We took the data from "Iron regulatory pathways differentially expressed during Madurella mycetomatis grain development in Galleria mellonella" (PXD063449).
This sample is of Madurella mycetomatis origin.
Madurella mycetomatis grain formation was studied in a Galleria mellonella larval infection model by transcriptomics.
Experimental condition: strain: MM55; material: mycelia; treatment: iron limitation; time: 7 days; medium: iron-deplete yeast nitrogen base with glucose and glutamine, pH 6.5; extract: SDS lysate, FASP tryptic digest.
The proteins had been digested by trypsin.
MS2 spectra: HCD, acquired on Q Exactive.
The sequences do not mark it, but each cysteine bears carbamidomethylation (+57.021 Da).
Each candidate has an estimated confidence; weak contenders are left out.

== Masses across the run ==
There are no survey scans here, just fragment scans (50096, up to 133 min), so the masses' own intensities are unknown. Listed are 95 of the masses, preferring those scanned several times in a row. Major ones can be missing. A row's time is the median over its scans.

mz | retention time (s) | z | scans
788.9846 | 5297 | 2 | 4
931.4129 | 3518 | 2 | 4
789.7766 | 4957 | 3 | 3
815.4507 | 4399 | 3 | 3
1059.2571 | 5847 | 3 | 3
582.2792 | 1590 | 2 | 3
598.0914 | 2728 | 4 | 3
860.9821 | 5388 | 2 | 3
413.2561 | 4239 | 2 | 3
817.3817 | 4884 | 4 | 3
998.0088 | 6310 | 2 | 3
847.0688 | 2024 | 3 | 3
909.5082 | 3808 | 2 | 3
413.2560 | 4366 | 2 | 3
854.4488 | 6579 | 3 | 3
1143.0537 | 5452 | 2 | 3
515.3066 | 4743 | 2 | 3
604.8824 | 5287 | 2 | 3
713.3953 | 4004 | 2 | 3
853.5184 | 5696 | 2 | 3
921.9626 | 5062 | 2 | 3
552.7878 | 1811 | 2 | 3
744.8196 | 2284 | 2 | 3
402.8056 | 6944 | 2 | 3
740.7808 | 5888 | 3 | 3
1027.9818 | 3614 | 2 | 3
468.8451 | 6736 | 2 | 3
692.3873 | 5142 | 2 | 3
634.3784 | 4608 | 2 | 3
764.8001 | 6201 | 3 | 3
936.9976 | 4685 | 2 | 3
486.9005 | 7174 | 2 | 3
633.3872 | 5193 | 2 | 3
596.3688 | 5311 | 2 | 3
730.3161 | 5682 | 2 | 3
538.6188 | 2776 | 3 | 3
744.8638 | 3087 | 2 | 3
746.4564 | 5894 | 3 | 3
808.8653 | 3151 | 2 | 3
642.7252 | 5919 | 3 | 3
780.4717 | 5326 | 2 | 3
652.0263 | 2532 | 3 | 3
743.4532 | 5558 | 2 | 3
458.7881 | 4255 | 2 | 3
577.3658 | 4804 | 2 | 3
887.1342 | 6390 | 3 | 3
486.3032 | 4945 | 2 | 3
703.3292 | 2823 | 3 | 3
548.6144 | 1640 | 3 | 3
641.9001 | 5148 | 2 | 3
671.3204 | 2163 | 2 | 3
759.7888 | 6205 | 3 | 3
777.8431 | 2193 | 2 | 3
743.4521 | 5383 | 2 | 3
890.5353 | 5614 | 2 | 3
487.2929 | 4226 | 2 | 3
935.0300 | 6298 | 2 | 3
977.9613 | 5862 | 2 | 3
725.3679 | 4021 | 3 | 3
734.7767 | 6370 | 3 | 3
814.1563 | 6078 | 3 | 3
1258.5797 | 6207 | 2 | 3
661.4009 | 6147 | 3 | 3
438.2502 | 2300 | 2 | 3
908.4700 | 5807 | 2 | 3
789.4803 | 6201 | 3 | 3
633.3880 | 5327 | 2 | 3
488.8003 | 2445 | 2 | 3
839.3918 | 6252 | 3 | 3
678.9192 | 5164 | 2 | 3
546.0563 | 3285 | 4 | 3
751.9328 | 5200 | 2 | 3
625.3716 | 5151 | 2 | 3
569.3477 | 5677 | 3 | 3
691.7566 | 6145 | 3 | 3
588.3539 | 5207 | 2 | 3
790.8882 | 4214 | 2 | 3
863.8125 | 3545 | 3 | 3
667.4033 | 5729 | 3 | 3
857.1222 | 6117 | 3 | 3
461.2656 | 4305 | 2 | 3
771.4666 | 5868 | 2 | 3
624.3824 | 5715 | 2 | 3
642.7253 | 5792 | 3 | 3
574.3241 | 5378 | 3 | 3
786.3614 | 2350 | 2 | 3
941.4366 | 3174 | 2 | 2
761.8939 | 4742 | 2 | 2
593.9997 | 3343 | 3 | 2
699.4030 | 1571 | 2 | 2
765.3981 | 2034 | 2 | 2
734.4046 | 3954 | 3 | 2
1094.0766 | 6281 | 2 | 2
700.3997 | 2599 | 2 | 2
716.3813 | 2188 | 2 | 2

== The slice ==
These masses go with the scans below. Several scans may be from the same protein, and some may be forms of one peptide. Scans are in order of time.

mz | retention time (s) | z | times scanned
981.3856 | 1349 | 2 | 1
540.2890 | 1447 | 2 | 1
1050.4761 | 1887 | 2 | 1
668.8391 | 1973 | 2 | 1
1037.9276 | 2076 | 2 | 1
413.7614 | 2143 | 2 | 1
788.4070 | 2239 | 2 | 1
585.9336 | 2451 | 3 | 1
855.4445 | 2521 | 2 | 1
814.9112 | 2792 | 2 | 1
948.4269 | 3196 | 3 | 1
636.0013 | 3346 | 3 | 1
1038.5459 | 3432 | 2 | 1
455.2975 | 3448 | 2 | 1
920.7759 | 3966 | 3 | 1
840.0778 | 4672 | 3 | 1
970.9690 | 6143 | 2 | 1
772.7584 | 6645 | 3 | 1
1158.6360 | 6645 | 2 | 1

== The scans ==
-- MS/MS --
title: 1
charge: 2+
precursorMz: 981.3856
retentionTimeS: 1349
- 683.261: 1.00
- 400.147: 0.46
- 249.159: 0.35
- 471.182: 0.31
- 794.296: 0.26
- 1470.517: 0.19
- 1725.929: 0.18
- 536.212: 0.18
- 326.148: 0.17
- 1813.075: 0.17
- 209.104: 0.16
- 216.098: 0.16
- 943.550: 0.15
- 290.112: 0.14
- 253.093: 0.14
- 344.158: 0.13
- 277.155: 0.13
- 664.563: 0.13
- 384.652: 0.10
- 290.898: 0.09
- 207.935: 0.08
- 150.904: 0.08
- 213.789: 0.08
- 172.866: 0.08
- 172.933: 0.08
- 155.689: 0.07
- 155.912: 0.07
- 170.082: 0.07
Sequences that fit:
- LYSGAGAEGDNDEPDAHDE: probable, 90%
Assignments: y6 = 683.261 | y3 = 400.147 | a2 = 249.159 | y4 = 471.182 | y7-H2O = 794.296 | y14 = 1470.517 | PDAHD internal = 536.212 | AH internal = 209.104 | SGA internal = 216.098 | HD internal = 253.093 | b2 = 277.155

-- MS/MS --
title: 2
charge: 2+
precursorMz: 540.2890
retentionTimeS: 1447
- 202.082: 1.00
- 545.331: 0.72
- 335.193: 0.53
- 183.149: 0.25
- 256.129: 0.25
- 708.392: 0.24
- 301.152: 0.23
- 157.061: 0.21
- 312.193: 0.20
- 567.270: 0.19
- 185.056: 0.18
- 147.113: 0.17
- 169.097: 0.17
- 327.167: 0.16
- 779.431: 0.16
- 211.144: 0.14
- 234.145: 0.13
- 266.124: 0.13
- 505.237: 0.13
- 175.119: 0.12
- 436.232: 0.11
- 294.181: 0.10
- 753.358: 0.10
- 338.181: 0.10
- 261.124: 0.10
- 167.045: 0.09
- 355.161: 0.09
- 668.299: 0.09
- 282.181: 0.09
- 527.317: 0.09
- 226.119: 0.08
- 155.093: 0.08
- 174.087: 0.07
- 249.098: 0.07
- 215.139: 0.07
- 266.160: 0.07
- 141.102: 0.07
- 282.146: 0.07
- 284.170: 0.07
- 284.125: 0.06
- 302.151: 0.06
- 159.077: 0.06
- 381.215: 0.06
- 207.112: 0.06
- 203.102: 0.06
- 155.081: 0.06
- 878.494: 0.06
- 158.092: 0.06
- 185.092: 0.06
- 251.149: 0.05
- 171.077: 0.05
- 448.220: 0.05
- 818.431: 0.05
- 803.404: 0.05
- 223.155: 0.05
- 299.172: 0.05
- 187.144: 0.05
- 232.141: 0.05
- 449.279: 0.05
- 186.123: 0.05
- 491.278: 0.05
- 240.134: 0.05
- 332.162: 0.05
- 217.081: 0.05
Sequences that fit:
- SNVAYPITSK: secure, 99%
Assignments: b2 = 202.082 | y5 = 545.331 | y3 = 335.193 | PI-CO internal = 183.149 | y6 = 708.392 | b3 = 301.152 | PIT internal = 312.193 | b2-NH3 = 185.056 | y1 = 147.113 | y7 = 779.431 | PI internal = 211.144 | y2 = 234.145 | PIT-H2O internal = 294.181 | YP internal = 261.124 | b4-NH3 = 355.161 | y5-H2O = 527.317 | a2 = 174.087 | IT internal = 215.139 | b3-NH3 = 284.125 | y7-H2O++ = 381.215 | y8 = 878.494 | NVAY internal = 448.220 | IT-CO internal = 187.144 | AYP internal = 332.162

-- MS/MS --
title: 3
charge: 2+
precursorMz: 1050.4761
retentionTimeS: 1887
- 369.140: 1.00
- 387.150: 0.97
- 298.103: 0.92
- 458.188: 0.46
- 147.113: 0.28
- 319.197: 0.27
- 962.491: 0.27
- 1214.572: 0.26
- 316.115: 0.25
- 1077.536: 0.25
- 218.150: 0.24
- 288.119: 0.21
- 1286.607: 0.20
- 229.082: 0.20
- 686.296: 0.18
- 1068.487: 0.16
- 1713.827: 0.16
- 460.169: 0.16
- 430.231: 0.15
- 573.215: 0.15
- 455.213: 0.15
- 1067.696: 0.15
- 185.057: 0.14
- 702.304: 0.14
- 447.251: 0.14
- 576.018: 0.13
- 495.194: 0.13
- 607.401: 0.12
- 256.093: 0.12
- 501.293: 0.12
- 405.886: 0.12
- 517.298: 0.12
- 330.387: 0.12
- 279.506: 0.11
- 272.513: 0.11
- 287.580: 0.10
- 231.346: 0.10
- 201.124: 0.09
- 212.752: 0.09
Sequences that fit:
- (+42.01)-ADSAADIEAHDGNSGSLQTAK: secure, 99%
Assignments: b4-H2O = 369.140 | b4 = 387.150 | b3-H2O = 298.103 | b5 = 458.188 | y1 = 147.113 | y3 = 319.197 | y10 = 962.491 | y12 = 1214.572 | b3 = 316.115 | y2 = 218.150 | a3 = 288.119 | b2 = 229.082 | b7 = 686.296 | y17 = 1713.827 | y4-NH3 = 430.231 | b6 = 573.215 | y4 = 447.251 | y2-NH3 = 201.124

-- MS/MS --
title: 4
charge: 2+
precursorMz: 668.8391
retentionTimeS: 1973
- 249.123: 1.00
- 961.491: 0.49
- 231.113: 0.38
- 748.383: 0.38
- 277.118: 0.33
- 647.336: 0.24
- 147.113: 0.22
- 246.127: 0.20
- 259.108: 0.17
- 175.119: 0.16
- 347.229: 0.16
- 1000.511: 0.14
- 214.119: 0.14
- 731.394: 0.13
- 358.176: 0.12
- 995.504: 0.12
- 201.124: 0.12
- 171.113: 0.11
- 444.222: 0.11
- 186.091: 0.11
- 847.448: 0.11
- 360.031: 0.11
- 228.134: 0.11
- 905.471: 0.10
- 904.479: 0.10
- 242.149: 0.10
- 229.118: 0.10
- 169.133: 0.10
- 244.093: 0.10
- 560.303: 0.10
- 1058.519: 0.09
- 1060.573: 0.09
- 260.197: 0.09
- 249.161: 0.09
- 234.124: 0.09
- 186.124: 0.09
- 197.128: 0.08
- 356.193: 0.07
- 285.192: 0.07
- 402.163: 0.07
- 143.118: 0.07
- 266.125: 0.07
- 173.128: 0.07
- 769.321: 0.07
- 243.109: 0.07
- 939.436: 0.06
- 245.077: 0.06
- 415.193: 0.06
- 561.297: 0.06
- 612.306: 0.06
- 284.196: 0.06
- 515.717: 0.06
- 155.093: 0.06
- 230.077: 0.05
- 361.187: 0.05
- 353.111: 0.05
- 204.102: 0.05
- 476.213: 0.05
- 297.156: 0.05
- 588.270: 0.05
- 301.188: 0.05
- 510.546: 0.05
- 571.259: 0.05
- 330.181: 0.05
Sequences that fit:
- EFVGGVTGNESLK: secure, 99%
Assignments: a2 = 249.123 | y10 = 961.491 | y7 = 748.383 | b2 = 277.118 | y6 = 647.336 | y1 = 147.113 | b2-H2O = 259.108 | y3 = 347.229 | VGG internal = 214.119 | b3-H2O = 358.176 | VT internal = 201.124 | y9-NH3++ = 444.222 | y8 = 847.448 | y9 = 904.479 | NE internal = 244.093 | y11 = 1060.573 | y2 = 260.197 | TGNE internal = 402.163 | VT-CO internal = 173.128 | b4-H2O = 415.193 | FVGG internal = 361.187

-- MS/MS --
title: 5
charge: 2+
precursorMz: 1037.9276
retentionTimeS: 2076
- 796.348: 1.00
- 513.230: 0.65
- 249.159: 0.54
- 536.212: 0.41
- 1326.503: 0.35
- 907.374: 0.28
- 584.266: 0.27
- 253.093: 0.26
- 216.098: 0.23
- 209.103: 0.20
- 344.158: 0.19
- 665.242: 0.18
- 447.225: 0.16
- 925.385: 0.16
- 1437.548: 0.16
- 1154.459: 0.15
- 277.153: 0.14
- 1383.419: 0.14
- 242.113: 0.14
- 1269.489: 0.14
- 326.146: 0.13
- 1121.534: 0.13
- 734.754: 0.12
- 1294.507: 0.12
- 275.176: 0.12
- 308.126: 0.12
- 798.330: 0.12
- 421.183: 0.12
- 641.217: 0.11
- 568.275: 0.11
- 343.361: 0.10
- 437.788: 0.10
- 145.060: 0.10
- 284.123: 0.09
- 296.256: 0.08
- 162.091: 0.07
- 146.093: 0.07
Against scan 1, the neutral mass is about 113.08 Da heavier. Shared peaks include that scan's b2. Moved by the same mass: scan 1's y3 to 513.230 (y4 here), y4 to 584.266 (y5 here), y6 to 796.348 (y7 here).
Sequences that fit:
- LYSGAGAEGDNDEPDAHDEL: probable, 90%
Assignments: y7 = 796.348 | y4 = 513.230 | a2 = 249.159 | PDAHD internal = 536.212 | y12 = 1326.503 | y8-H2O = 907.374 | y5 = 584.266 | HD internal = 253.093 | SGA internal = 216.098 | AH internal = 209.103 | y8 = 925.385 | y13-H2O = 1437.548 | y10 = 1154.459 | b2 = 277.153 | y11 = 1269.489 | YSG internal = 308.126 | PDAH internal = 421.183 | SG internal = 145.060 | PDA internal = 284.123

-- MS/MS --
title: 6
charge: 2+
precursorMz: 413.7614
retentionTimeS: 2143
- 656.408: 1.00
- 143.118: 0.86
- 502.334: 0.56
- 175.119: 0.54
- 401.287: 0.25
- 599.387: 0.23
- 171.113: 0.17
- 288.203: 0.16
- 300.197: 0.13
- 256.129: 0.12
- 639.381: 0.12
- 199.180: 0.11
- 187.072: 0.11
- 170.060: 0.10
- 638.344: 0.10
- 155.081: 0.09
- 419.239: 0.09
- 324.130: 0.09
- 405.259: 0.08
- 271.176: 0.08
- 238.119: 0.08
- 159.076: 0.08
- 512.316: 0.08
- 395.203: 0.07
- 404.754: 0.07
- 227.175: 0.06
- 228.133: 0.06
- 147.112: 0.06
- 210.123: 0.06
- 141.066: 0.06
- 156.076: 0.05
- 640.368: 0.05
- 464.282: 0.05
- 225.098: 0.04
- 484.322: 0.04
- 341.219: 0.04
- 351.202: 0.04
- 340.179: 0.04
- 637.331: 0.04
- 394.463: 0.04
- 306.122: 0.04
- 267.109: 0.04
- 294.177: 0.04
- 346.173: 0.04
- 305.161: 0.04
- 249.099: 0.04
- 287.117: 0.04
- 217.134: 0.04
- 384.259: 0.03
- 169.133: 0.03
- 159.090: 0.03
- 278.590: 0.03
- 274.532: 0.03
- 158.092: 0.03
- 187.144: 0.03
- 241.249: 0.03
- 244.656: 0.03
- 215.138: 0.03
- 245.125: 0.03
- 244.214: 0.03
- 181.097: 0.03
Sequences that fit:
- GIGPTLLR: secure, 99%
Assignments: y6 = 656.408 | a2 = 143.118 | y4 = 502.334 | y1 = 175.119 | y3 = 401.287 | y5 = 599.387 | b2 = 171.113 | y2 = 288.203 | y5++ = 300.197 | GPT internal = 256.129 | y6-NH3 = 639.381 | LL-CO internal = 199.180 | GP internal = 155.081 | y2-NH3 = 271.176 | GPT-H2O internal = 238.119 | precursor-H2O++ = 404.754 | LL internal = 227.175 | b3 = 228.133 | b3-H2O = 210.123 | y4-H2O = 484.322 | y3-NH3 = 384.259 | y1-NH3 = 158.092 | TL-CO internal = 187.144 | TL internal = 215.138

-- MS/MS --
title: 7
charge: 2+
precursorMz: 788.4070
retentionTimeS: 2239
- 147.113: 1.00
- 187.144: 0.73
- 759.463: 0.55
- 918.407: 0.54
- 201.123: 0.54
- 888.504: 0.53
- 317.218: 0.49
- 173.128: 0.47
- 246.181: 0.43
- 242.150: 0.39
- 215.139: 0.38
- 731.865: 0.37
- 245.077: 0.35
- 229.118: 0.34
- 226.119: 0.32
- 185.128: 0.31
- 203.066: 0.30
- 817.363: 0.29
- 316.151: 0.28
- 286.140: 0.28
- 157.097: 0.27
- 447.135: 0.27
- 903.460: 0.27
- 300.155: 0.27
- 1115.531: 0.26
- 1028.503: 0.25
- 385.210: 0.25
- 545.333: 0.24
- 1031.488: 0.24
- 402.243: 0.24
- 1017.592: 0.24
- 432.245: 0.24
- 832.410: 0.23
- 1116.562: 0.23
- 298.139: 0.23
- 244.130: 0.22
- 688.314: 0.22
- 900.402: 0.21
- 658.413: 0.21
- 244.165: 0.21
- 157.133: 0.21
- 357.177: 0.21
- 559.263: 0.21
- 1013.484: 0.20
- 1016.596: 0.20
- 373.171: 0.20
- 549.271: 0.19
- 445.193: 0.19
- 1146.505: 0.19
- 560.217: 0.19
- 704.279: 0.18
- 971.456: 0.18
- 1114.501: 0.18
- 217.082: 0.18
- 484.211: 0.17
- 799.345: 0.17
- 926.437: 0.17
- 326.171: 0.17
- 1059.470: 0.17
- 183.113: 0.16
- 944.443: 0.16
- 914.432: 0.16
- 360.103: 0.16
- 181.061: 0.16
Sequences that fit:
- ISDEDKETILDAVK: secure, 99%
Assignments: y1 = 147.113 | TI-CO internal = 187.144 | y7 = 759.463 | b8 = 918.407 | b2 = 201.123 | y8 = 888.504 | y3 = 317.218 | a2 = 173.128 | y2 = 246.181 | TI internal = 215.139 | y13++ = 731.865 | DE internal = 245.077 | LD internal = 229.118 | SD internal = 203.066 | b7 = 817.363 | b3 = 316.151 | DAV internal = 286.140 | SDED internal = 447.135 | LDA internal = 300.155 | y5 = 545.333 | b9 = 1031.488 | y9 isotope = 1017.592 | y4 = 432.245 | b3-H2O = 298.139 | DK internal = 244.130 | b6 = 688.314 | b8-H2O = 900.402 | y6 = 658.413 | b9-H2O = 1013.484 | y9 = 1016.596 | EDK internal = 373.171 | b4 = 445.193 | b5 = 560.217 | DE-CO internal = 217.082 | b7-H2O = 799.345 | b2-H2O = 183.113 | DED internal = 360.103

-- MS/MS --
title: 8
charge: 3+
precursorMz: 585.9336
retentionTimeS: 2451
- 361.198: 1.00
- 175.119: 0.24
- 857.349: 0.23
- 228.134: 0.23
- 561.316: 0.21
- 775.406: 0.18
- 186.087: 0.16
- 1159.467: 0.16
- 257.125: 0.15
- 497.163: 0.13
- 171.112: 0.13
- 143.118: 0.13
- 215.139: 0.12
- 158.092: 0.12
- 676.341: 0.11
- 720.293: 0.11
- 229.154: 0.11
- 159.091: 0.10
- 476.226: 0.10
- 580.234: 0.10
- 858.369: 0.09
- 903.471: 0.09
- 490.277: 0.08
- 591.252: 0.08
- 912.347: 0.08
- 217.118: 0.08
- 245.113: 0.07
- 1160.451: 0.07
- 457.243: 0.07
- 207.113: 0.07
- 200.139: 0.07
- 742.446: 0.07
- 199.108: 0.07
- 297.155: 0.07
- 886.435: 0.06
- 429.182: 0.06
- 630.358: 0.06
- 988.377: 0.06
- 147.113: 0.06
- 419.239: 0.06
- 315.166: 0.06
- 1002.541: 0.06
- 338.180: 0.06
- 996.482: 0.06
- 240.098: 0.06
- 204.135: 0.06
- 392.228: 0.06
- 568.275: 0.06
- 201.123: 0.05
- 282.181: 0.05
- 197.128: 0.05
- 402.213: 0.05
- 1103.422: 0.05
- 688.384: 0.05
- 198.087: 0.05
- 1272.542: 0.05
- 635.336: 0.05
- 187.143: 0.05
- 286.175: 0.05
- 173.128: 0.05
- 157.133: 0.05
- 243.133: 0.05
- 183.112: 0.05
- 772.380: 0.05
Sequences that fit: not identified

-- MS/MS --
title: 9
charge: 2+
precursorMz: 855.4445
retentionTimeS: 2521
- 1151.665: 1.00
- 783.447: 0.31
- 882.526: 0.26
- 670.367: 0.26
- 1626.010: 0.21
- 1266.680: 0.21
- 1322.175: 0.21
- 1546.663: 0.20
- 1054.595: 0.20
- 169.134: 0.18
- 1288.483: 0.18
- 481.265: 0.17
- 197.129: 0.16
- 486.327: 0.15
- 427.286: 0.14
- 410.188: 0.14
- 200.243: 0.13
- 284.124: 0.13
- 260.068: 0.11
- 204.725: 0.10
Sequences that fit:
- TGPSTDPTAVLGPVQNR: probable, 90%
Assignments: y11 = 1151.665 | y7 = 783.447 | y8 = 882.526 | y6 = 670.367 | y12 = 1266.680 | y10 = 1054.595 | PV-CO internal = 169.134 | PV internal = 197.129

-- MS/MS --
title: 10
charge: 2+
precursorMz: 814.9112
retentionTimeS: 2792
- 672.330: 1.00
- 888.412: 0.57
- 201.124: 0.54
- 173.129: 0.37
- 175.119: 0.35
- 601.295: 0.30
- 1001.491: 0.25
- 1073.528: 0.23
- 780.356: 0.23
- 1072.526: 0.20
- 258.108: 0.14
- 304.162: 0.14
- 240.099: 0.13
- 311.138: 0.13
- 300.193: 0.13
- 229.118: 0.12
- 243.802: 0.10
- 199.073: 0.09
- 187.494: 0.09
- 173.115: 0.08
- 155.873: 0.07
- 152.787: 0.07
Sequences that fit:
- SLVEQALTDAPAEER: secure, 99%
Assignments: y6 = 672.330 | y8 = 888.412 | b2 = 201.124 | a2 = 173.129 | y1 = 175.119 | y5 = 601.295 | y9 = 1001.491 | y10 isotope = 1073.528 | y10 = 1072.526 | EQ internal = 258.108 | y2 = 304.162 | EQ-H2O internal = 240.099 | b3 = 300.193 | VE internal = 229.118

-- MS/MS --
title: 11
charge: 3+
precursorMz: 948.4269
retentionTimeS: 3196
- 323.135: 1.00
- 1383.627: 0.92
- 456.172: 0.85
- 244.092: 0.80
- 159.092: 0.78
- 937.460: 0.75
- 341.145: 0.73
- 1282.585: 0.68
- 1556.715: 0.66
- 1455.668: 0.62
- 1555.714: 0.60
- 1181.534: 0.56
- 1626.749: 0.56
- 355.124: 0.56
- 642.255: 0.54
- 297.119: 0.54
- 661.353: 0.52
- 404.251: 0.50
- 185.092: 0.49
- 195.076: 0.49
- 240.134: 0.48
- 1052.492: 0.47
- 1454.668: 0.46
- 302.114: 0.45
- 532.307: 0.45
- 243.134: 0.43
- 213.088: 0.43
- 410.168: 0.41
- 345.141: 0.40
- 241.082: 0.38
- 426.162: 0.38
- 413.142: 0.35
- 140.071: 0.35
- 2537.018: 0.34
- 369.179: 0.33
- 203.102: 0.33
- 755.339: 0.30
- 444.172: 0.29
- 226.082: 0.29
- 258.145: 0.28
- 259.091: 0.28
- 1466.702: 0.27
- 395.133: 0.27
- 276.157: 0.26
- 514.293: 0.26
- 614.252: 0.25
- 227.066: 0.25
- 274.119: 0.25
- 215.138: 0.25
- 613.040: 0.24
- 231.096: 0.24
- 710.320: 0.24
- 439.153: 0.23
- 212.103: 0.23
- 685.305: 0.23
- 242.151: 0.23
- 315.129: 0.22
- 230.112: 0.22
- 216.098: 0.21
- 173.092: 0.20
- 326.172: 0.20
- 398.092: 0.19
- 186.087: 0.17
Sequences that fit:
- ETQDWLEENAATATTEDFEEQKEK via the M+1 peak: secure, 98%
Assignments: y11 = 1383.627 | b4-H2O = 456.172 | QD internal = 244.092 | W immonium = 159.092 | y7 = 937.460 | b3-H2O = 341.145 | y10 = 1282.585 | y13 isotope = 1556.715 | y12 isotope = 1455.668 | y13 = 1555.714 | y9 = 1181.534 | y14 = 1626.749 | b5-H2O = 642.255 | ENA-H2O internal = 297.119 | y5 = 661.353 | y3 = 404.251 | y8 = 1052.492 | y12 = 1454.668 | DW internal = 302.114 | y4 = 532.307 | LE internal = 243.134 | b2-H2O = 213.088 | TQD internal = 345.141 | EE-H2O internal = 241.082 | a2 = 203.102 | b6-H2O = 755.339 | EENA internal = 444.172 | y2-H2O = 258.145 | EE internal = 259.091 | y2 = 276.157 | y4-H2O = 514.293 | DW-CO internal = 274.119 | LE-CO internal = 215.138 | b2 = 231.096 | ENA internal = 315.129 | QD-CO internal = 216.098 | AT internal = 173.092 | NA internal = 186.087

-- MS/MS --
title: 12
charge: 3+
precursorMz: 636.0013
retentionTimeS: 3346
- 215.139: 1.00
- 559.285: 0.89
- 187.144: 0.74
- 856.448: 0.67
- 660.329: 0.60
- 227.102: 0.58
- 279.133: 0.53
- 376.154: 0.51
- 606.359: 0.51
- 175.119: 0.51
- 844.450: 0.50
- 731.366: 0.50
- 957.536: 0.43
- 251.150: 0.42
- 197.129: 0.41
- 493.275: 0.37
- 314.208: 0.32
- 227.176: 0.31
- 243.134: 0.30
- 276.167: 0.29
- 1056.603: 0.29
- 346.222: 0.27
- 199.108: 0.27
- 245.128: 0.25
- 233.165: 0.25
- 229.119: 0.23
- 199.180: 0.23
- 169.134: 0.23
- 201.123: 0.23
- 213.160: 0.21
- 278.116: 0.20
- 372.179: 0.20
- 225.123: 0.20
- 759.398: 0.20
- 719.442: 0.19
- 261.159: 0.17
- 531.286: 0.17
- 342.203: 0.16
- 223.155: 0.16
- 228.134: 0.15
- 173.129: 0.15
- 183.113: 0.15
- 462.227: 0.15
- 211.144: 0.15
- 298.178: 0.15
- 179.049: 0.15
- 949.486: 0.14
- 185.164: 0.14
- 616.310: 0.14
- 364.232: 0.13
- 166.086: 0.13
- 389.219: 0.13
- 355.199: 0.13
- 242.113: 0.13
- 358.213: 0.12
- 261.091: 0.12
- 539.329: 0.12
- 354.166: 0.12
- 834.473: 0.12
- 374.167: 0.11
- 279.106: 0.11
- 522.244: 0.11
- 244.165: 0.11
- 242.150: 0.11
Sequences that fit:
- HLLELIDDTPVTPGETR: secure, 99%
Assignments: y5 = 559.285 | y8 = 856.448 | y6 = 660.329 | b5 = 606.359 | y1 = 175.119 | b2 = 251.150 | b4 = 493.275 | y2 = 276.167 | b3-H2O = 346.222 | y7 = 759.398 | b6 = 719.442 | LID internal = 342.203 | a2 = 223.155 | y4 = 462.227 | TPV internal = 298.178 | b8 = 949.486 | b3 = 364.232 | VTPG internal = 355.199 | b7 = 834.473

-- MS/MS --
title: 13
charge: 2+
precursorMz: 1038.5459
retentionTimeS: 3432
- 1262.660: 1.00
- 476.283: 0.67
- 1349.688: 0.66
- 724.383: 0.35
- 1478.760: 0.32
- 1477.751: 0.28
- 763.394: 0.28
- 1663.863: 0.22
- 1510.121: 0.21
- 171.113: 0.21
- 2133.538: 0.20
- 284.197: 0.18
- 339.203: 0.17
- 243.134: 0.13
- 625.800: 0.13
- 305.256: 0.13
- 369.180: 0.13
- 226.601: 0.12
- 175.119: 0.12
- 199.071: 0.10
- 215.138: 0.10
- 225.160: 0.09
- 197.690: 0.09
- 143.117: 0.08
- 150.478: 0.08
Sequences that fit:
- GLIESVQSPTSTLATDTSIR: probable, 90%
Assignments: y12 = 1262.660 | y4 = 476.283 | y13 = 1349.688 | y14 isotope = 1478.760 | y14 = 1477.751 | y7 = 763.394 | y16 = 1663.863 | b2 = 171.113 | b3 = 284.197 | IE internal = 243.134 | y1 = 175.119 | TL internal = 215.138 | a2 = 143.117

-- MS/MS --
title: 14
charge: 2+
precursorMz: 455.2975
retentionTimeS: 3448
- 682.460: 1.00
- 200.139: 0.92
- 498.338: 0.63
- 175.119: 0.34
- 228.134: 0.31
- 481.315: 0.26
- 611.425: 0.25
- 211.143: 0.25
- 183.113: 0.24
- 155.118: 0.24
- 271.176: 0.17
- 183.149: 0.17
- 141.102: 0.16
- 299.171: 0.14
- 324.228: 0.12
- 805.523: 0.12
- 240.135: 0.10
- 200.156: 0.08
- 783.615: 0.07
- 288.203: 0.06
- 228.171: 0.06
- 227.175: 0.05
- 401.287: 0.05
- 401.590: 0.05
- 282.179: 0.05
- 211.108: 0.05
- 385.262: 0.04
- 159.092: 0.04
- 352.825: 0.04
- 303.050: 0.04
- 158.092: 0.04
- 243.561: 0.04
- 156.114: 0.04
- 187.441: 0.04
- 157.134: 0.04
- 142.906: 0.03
Sequences that fit:
- NLLPAILR: probable, 90%
- NLLAPILR: outside chance, 5%
The order of two neighbouring residues is in doubt.
Assignments, taking the likeliest candidate: y6 = 682.460 | a2 = 200.139 | y1 = 175.119 | b2 = 228.134 | LP internal = 211.143 | y2-NH3 = 271.176 | LP-CO internal = 183.149 | LLP internal = 324.228 | y2 = 288.203 | LL internal = 227.175 | y3 = 401.287 | LPA internal = 282.179 | b2-NH3 = 211.108 | y1-NH3 = 158.092

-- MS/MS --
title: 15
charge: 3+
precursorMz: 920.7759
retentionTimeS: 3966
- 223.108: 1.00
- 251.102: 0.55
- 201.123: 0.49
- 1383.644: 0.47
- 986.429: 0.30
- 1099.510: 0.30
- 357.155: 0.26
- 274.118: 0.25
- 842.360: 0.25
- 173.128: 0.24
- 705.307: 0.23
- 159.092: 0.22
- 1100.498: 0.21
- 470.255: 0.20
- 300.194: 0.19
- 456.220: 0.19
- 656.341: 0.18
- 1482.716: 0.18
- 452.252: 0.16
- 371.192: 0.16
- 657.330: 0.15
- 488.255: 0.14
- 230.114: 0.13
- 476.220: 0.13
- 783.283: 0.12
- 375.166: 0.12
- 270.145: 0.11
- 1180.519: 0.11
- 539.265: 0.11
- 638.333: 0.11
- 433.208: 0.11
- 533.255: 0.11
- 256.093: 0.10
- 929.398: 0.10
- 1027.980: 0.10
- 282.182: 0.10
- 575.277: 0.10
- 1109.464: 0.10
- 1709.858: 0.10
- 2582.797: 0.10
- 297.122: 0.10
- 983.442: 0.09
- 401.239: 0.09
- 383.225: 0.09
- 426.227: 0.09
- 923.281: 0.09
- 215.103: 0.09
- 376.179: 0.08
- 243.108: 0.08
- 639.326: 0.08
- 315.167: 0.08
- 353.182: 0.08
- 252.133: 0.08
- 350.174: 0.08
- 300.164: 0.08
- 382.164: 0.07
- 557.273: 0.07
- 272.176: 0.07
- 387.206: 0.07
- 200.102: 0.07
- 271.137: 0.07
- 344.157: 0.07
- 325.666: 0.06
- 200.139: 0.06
Sequences that fit:
- SYVDSAAGATQNLVGNIIGSHGDEAEGK: probable, 90%
Assignments: a2 = 223.108 | b2 = 251.102 | y14 = 1383.644 | y10 = 986.429 | y11 = 1099.510 | y8 = 842.360 | y7 = 705.307 | y15 = 1482.716 | SAA internal = 230.114 | y5 = 533.255 | y9 = 929.398 | y17 = 1709.858 | y3-H2O = 315.167 | b3 = 350.174 | AAG internal = 200.102 | y7-H2O++ = 344.157

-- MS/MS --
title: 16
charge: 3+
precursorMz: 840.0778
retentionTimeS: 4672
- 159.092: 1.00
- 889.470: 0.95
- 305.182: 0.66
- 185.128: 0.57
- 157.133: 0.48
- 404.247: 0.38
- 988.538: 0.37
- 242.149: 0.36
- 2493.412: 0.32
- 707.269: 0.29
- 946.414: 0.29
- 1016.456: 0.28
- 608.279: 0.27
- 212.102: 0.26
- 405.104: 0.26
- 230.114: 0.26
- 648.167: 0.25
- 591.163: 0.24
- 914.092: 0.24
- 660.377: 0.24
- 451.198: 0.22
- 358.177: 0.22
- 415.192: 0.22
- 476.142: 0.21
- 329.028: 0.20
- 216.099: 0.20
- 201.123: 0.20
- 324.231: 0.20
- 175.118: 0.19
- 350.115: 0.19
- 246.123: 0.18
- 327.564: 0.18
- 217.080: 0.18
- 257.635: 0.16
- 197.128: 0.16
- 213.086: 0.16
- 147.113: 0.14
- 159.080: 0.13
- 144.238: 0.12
Sequences that fit:
- AIIQDCEDALTNWVTQNAAVSAK: probable, 90%
Assignments: W immonium = 159.092 | y9 = 889.470 | y3 = 305.182 | b2 = 185.128 | a2 = 157.133 | y4 = 404.247 | y10 = 988.538 | IQ internal = 242.149 | TQ-H2O internal = 212.102 | DCE internal = 405.104 | TQ internal = 230.114 | y7 = 660.377 | TQNA internal = 415.192 | CEDA internal = 476.142 | TN internal = 216.099 | y2-NH3 = 201.123 | y1 = 147.113

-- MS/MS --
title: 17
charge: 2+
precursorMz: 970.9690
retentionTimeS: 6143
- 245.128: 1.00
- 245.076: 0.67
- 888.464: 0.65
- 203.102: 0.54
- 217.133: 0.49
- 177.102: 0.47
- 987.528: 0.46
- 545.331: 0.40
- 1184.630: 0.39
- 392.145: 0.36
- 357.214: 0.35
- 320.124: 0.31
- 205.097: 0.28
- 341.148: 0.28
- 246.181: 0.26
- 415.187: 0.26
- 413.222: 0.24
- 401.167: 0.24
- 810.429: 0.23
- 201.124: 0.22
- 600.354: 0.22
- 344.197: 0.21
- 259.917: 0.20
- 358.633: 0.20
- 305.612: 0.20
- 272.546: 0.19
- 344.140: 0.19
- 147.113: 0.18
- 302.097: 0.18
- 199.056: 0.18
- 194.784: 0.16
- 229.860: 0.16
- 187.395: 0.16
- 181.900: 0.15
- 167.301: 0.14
Sequences that fit:
- GFDEFMNLVIDDAVEVK: probable, 90%
Assignments: y8 = 888.464 | a2 = 177.102 | y9 = 987.528 | y5 = 545.331 | FDE internal = 392.145 | y3-H2O = 357.214 | b3 = 320.124 | b2 = 205.097 | y2 = 246.181 | DDAV internal = 401.167 | y1 = 147.113 | DDA internal = 302.097

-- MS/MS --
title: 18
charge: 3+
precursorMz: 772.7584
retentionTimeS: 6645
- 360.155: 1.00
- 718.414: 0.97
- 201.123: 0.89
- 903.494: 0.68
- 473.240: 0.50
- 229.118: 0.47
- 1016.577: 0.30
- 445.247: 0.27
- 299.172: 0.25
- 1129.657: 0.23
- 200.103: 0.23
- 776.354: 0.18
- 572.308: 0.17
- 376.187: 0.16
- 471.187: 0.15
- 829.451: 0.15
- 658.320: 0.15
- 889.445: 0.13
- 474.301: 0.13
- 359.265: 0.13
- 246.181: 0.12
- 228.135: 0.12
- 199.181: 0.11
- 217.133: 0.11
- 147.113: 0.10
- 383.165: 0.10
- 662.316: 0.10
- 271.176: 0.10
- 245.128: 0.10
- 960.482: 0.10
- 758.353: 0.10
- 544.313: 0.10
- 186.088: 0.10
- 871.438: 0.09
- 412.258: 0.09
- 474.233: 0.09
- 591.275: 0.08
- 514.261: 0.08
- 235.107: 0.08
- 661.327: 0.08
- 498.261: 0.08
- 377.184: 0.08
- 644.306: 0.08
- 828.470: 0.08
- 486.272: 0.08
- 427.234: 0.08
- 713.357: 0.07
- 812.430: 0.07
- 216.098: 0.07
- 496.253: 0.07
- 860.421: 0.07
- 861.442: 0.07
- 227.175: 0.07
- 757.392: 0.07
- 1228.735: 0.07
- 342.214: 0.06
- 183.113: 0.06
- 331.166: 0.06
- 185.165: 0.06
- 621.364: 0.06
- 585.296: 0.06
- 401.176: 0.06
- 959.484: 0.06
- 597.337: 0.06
Sequences that fit:
- DLFSGAAGGIAQVLIGQPFDIVK: secure, 99%
Assignments: PFD internal = 360.155 | y6 = 718.414 | a2 = 201.123 | y8 = 903.494 | PFDI internal = 473.240 | b2 = 229.118 | y9 = 1016.577 | AQV internal = 299.172 | y10 = 1129.657 | AQ internal = 200.103 | b9 = 776.354 | PFDIV internal = 572.308 | b3 = 376.187 | y7-NH3 = 829.451 | b10 = 889.445 | y3 = 359.265 | y2 = 246.181 | QV internal = 228.135 | LI-CO internal = 199.181 | PF-CO internal = 217.133 | y1 = 147.113 | b7 = 662.316 | PF internal = 245.128 | b11 = 960.482 | b9-H2O = 758.353 | GQ internal = 186.088 | b10-H2O = 871.438 | IAQV internal = 412.258 | b6 = 591.275 | FS internal = 235.107 | b7-H2O = 644.306 | y7-H2O = 828.470 | SGA internal = 216.098 | a10 = 861.442 | LI internal = 227.175 | y11 = 1228.735 | y5 = 621.364

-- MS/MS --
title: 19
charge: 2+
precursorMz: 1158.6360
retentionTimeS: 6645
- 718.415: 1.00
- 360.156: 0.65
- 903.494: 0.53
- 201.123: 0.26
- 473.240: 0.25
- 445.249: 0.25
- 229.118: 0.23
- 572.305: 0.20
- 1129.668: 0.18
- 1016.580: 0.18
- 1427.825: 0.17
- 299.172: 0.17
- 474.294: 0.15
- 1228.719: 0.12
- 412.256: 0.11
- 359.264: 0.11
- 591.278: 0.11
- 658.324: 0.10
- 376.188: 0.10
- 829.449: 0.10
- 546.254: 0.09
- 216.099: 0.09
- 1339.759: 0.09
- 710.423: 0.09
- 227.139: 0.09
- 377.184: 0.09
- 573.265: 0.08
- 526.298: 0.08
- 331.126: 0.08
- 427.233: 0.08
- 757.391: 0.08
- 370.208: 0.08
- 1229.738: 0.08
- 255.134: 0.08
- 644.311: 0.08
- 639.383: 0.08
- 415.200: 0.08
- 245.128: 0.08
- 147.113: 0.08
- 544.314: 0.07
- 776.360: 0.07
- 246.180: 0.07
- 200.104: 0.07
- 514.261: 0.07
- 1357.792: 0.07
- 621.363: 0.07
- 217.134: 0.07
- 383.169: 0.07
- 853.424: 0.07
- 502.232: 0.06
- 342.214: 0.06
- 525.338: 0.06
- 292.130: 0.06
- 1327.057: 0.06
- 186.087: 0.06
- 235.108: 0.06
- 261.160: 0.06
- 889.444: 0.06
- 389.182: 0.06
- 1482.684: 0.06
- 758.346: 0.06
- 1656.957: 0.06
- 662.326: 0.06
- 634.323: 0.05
Same neutral mass as scan 18, at another charge and at about the same time. Recurring here: that scan's y2, y3, y5, y6, y8, y9, y10 and y11.
Sequences that fit:
- DLFSGAAGGIAQVLIGQPFDIVK: secure, 99%
Assignments: y6 = 718.415 | PFD internal = 360.156 | y8 = 903.494 | a2 = 201.123 | PFDI internal = 473.240 | b2 = 229.118 | y10 = 1129.668 | y9 = 1016.580 | y13 = 1427.825 | AQV internal = 299.172 | y4 = 474.294 | y11 = 1228.719 | IAQV internal = 412.256 | y3 = 359.264 | b6 = 591.278 | b3 = 376.188 | y7-NH3 = 829.449 | SGA internal = 216.099 | y12-NH3 = 1339.759 | b6-H2O = 573.265 | GIAQ internal = 370.208 | b7-H2O = 644.311 | PF internal = 245.128 | y1 = 147.113 | b9 = 776.360 | y2 = 246.180 | AQ internal = 200.104 | y5 = 621.363 | PF-CO internal = 217.134 | b5-H2O = 502.232 | FSG internal = 292.130 | GQ internal = 186.087 | FS internal = 235.108 | LF internal = 261.160 | b10 = 889.444 | b9-H2O = 758.346

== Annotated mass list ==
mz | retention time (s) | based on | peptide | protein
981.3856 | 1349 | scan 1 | LYSGAGAEGDNDEPDAHDE | Endoplasmic reticulum chaperone BiP (A0A150ASS0)
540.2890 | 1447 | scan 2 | SNVAYPITSK | Endoplasmic reticulum chaperone BiP (A0A150ASS0)
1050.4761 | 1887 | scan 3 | (+42.01)-ADSAADIEAHDGNSGSLQTAK | Carrier protein YMC1, mitochondrial (A0A175W0M9)
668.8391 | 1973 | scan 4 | EFVGGVTGNESLK | CsbD-like domain-containing protein (A0A175WH03)
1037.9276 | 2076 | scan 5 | LYSGAGAEGDNDEPDAHDEL | Endoplasmic reticulum chaperone BiP (A0A150ASS0)
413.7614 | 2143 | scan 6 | GIGPTLLR | Carrier protein YMC1, mitochondrial (A0A175W0M9)
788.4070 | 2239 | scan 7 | ISDEDKETILDAVK | Endoplasmic reticulum chaperone BiP (A0A150ASS0)
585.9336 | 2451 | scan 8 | unknown | -
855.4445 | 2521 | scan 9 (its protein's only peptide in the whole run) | TGPSTDPTAVLGPVQNR | aldehyde dehydrogenase (NAD(+)) (A0A175VY79) (rests on one peptide)
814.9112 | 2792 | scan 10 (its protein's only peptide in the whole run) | SLVEQALTDAPAEER | SEH-associated protein 4 (A0A175VZ32) (rests on one peptide)
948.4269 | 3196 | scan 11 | ETQDWLEENAATATTEDFEEQKEK via the M+1 peak | Endoplasmic reticulum chaperone BiP (A0A150ASS0)
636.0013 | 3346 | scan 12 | HLLELIDDTPVTPGETR | Sphingolipid long chain base-responsive protein PIL1 (A0A175WFQ8)
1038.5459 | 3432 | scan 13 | GLIESVQSPTSTLATDTSIR | aspartyl aminopeptidase (A0A175VSR2)
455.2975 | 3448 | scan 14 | NLLPAILR | aspartyl aminopeptidase (A0A175VSR2)
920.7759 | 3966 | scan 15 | SYVDSAAGATQNLVGNIIGSHGDEAEGK | CsbD-like domain-containing protein (A0A175WH03)
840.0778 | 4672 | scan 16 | AIIQDCEDALTNWVTQNAAVSAK | Sphingolipid long chain base-responsive protein PIL1 (A0A175WFQ8)
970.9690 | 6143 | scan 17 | GFDEFMNLVIDDAVEVK | Small nuclear ribonucleoprotein E (A0A175VYS4)
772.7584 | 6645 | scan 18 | DLFSGAAGGIAQVLIGQPFDIVK | Carrier protein YMC1, mitochondrial (A0A175W0M9)
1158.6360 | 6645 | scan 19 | DLFSGAAGGIAQVLIGQPFDIVK | Carrier protein YMC1, mitochondrial (A0A175W0M9)

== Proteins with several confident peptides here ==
- Scans 1, 2, 5, 7 and 11: 5 peptides of Endoplasmic reticulum chaperone BiP (MMYC01_200047, A0A150ASS0). These scans cover residues 595-632 and 634-663 of its 663 residues.
- Scans 3, 6, 18 and 19: 3 peptides of Carrier protein YMC1, mitochondrial (MMYC01_205735, A0A175W0M9). These scans cover residues 2-45 and 277-284 of its 304 residues.
- Scans 4 and 15: 2 peptides of CsbD-like domain-containing protein (MMYC01_200597, A0A175WH03). These scans cover residues 14-41 and 92-104 of its 181 residues.
- Scans 12 and 16: 2 peptides of Sphingolipid long chain base-responsive protein PIL1 (MMYC01_202328, A0A175WFQ8). These scans cover residues 223-239 and 250-272 of its 372 residues.
- Scans 13 and 14: 2 peptides of aspartyl aminopeptidase (MMYC01_209818, A0A175VSR2). These scans cover residues 334-353 and 374-381 of its 545 residues.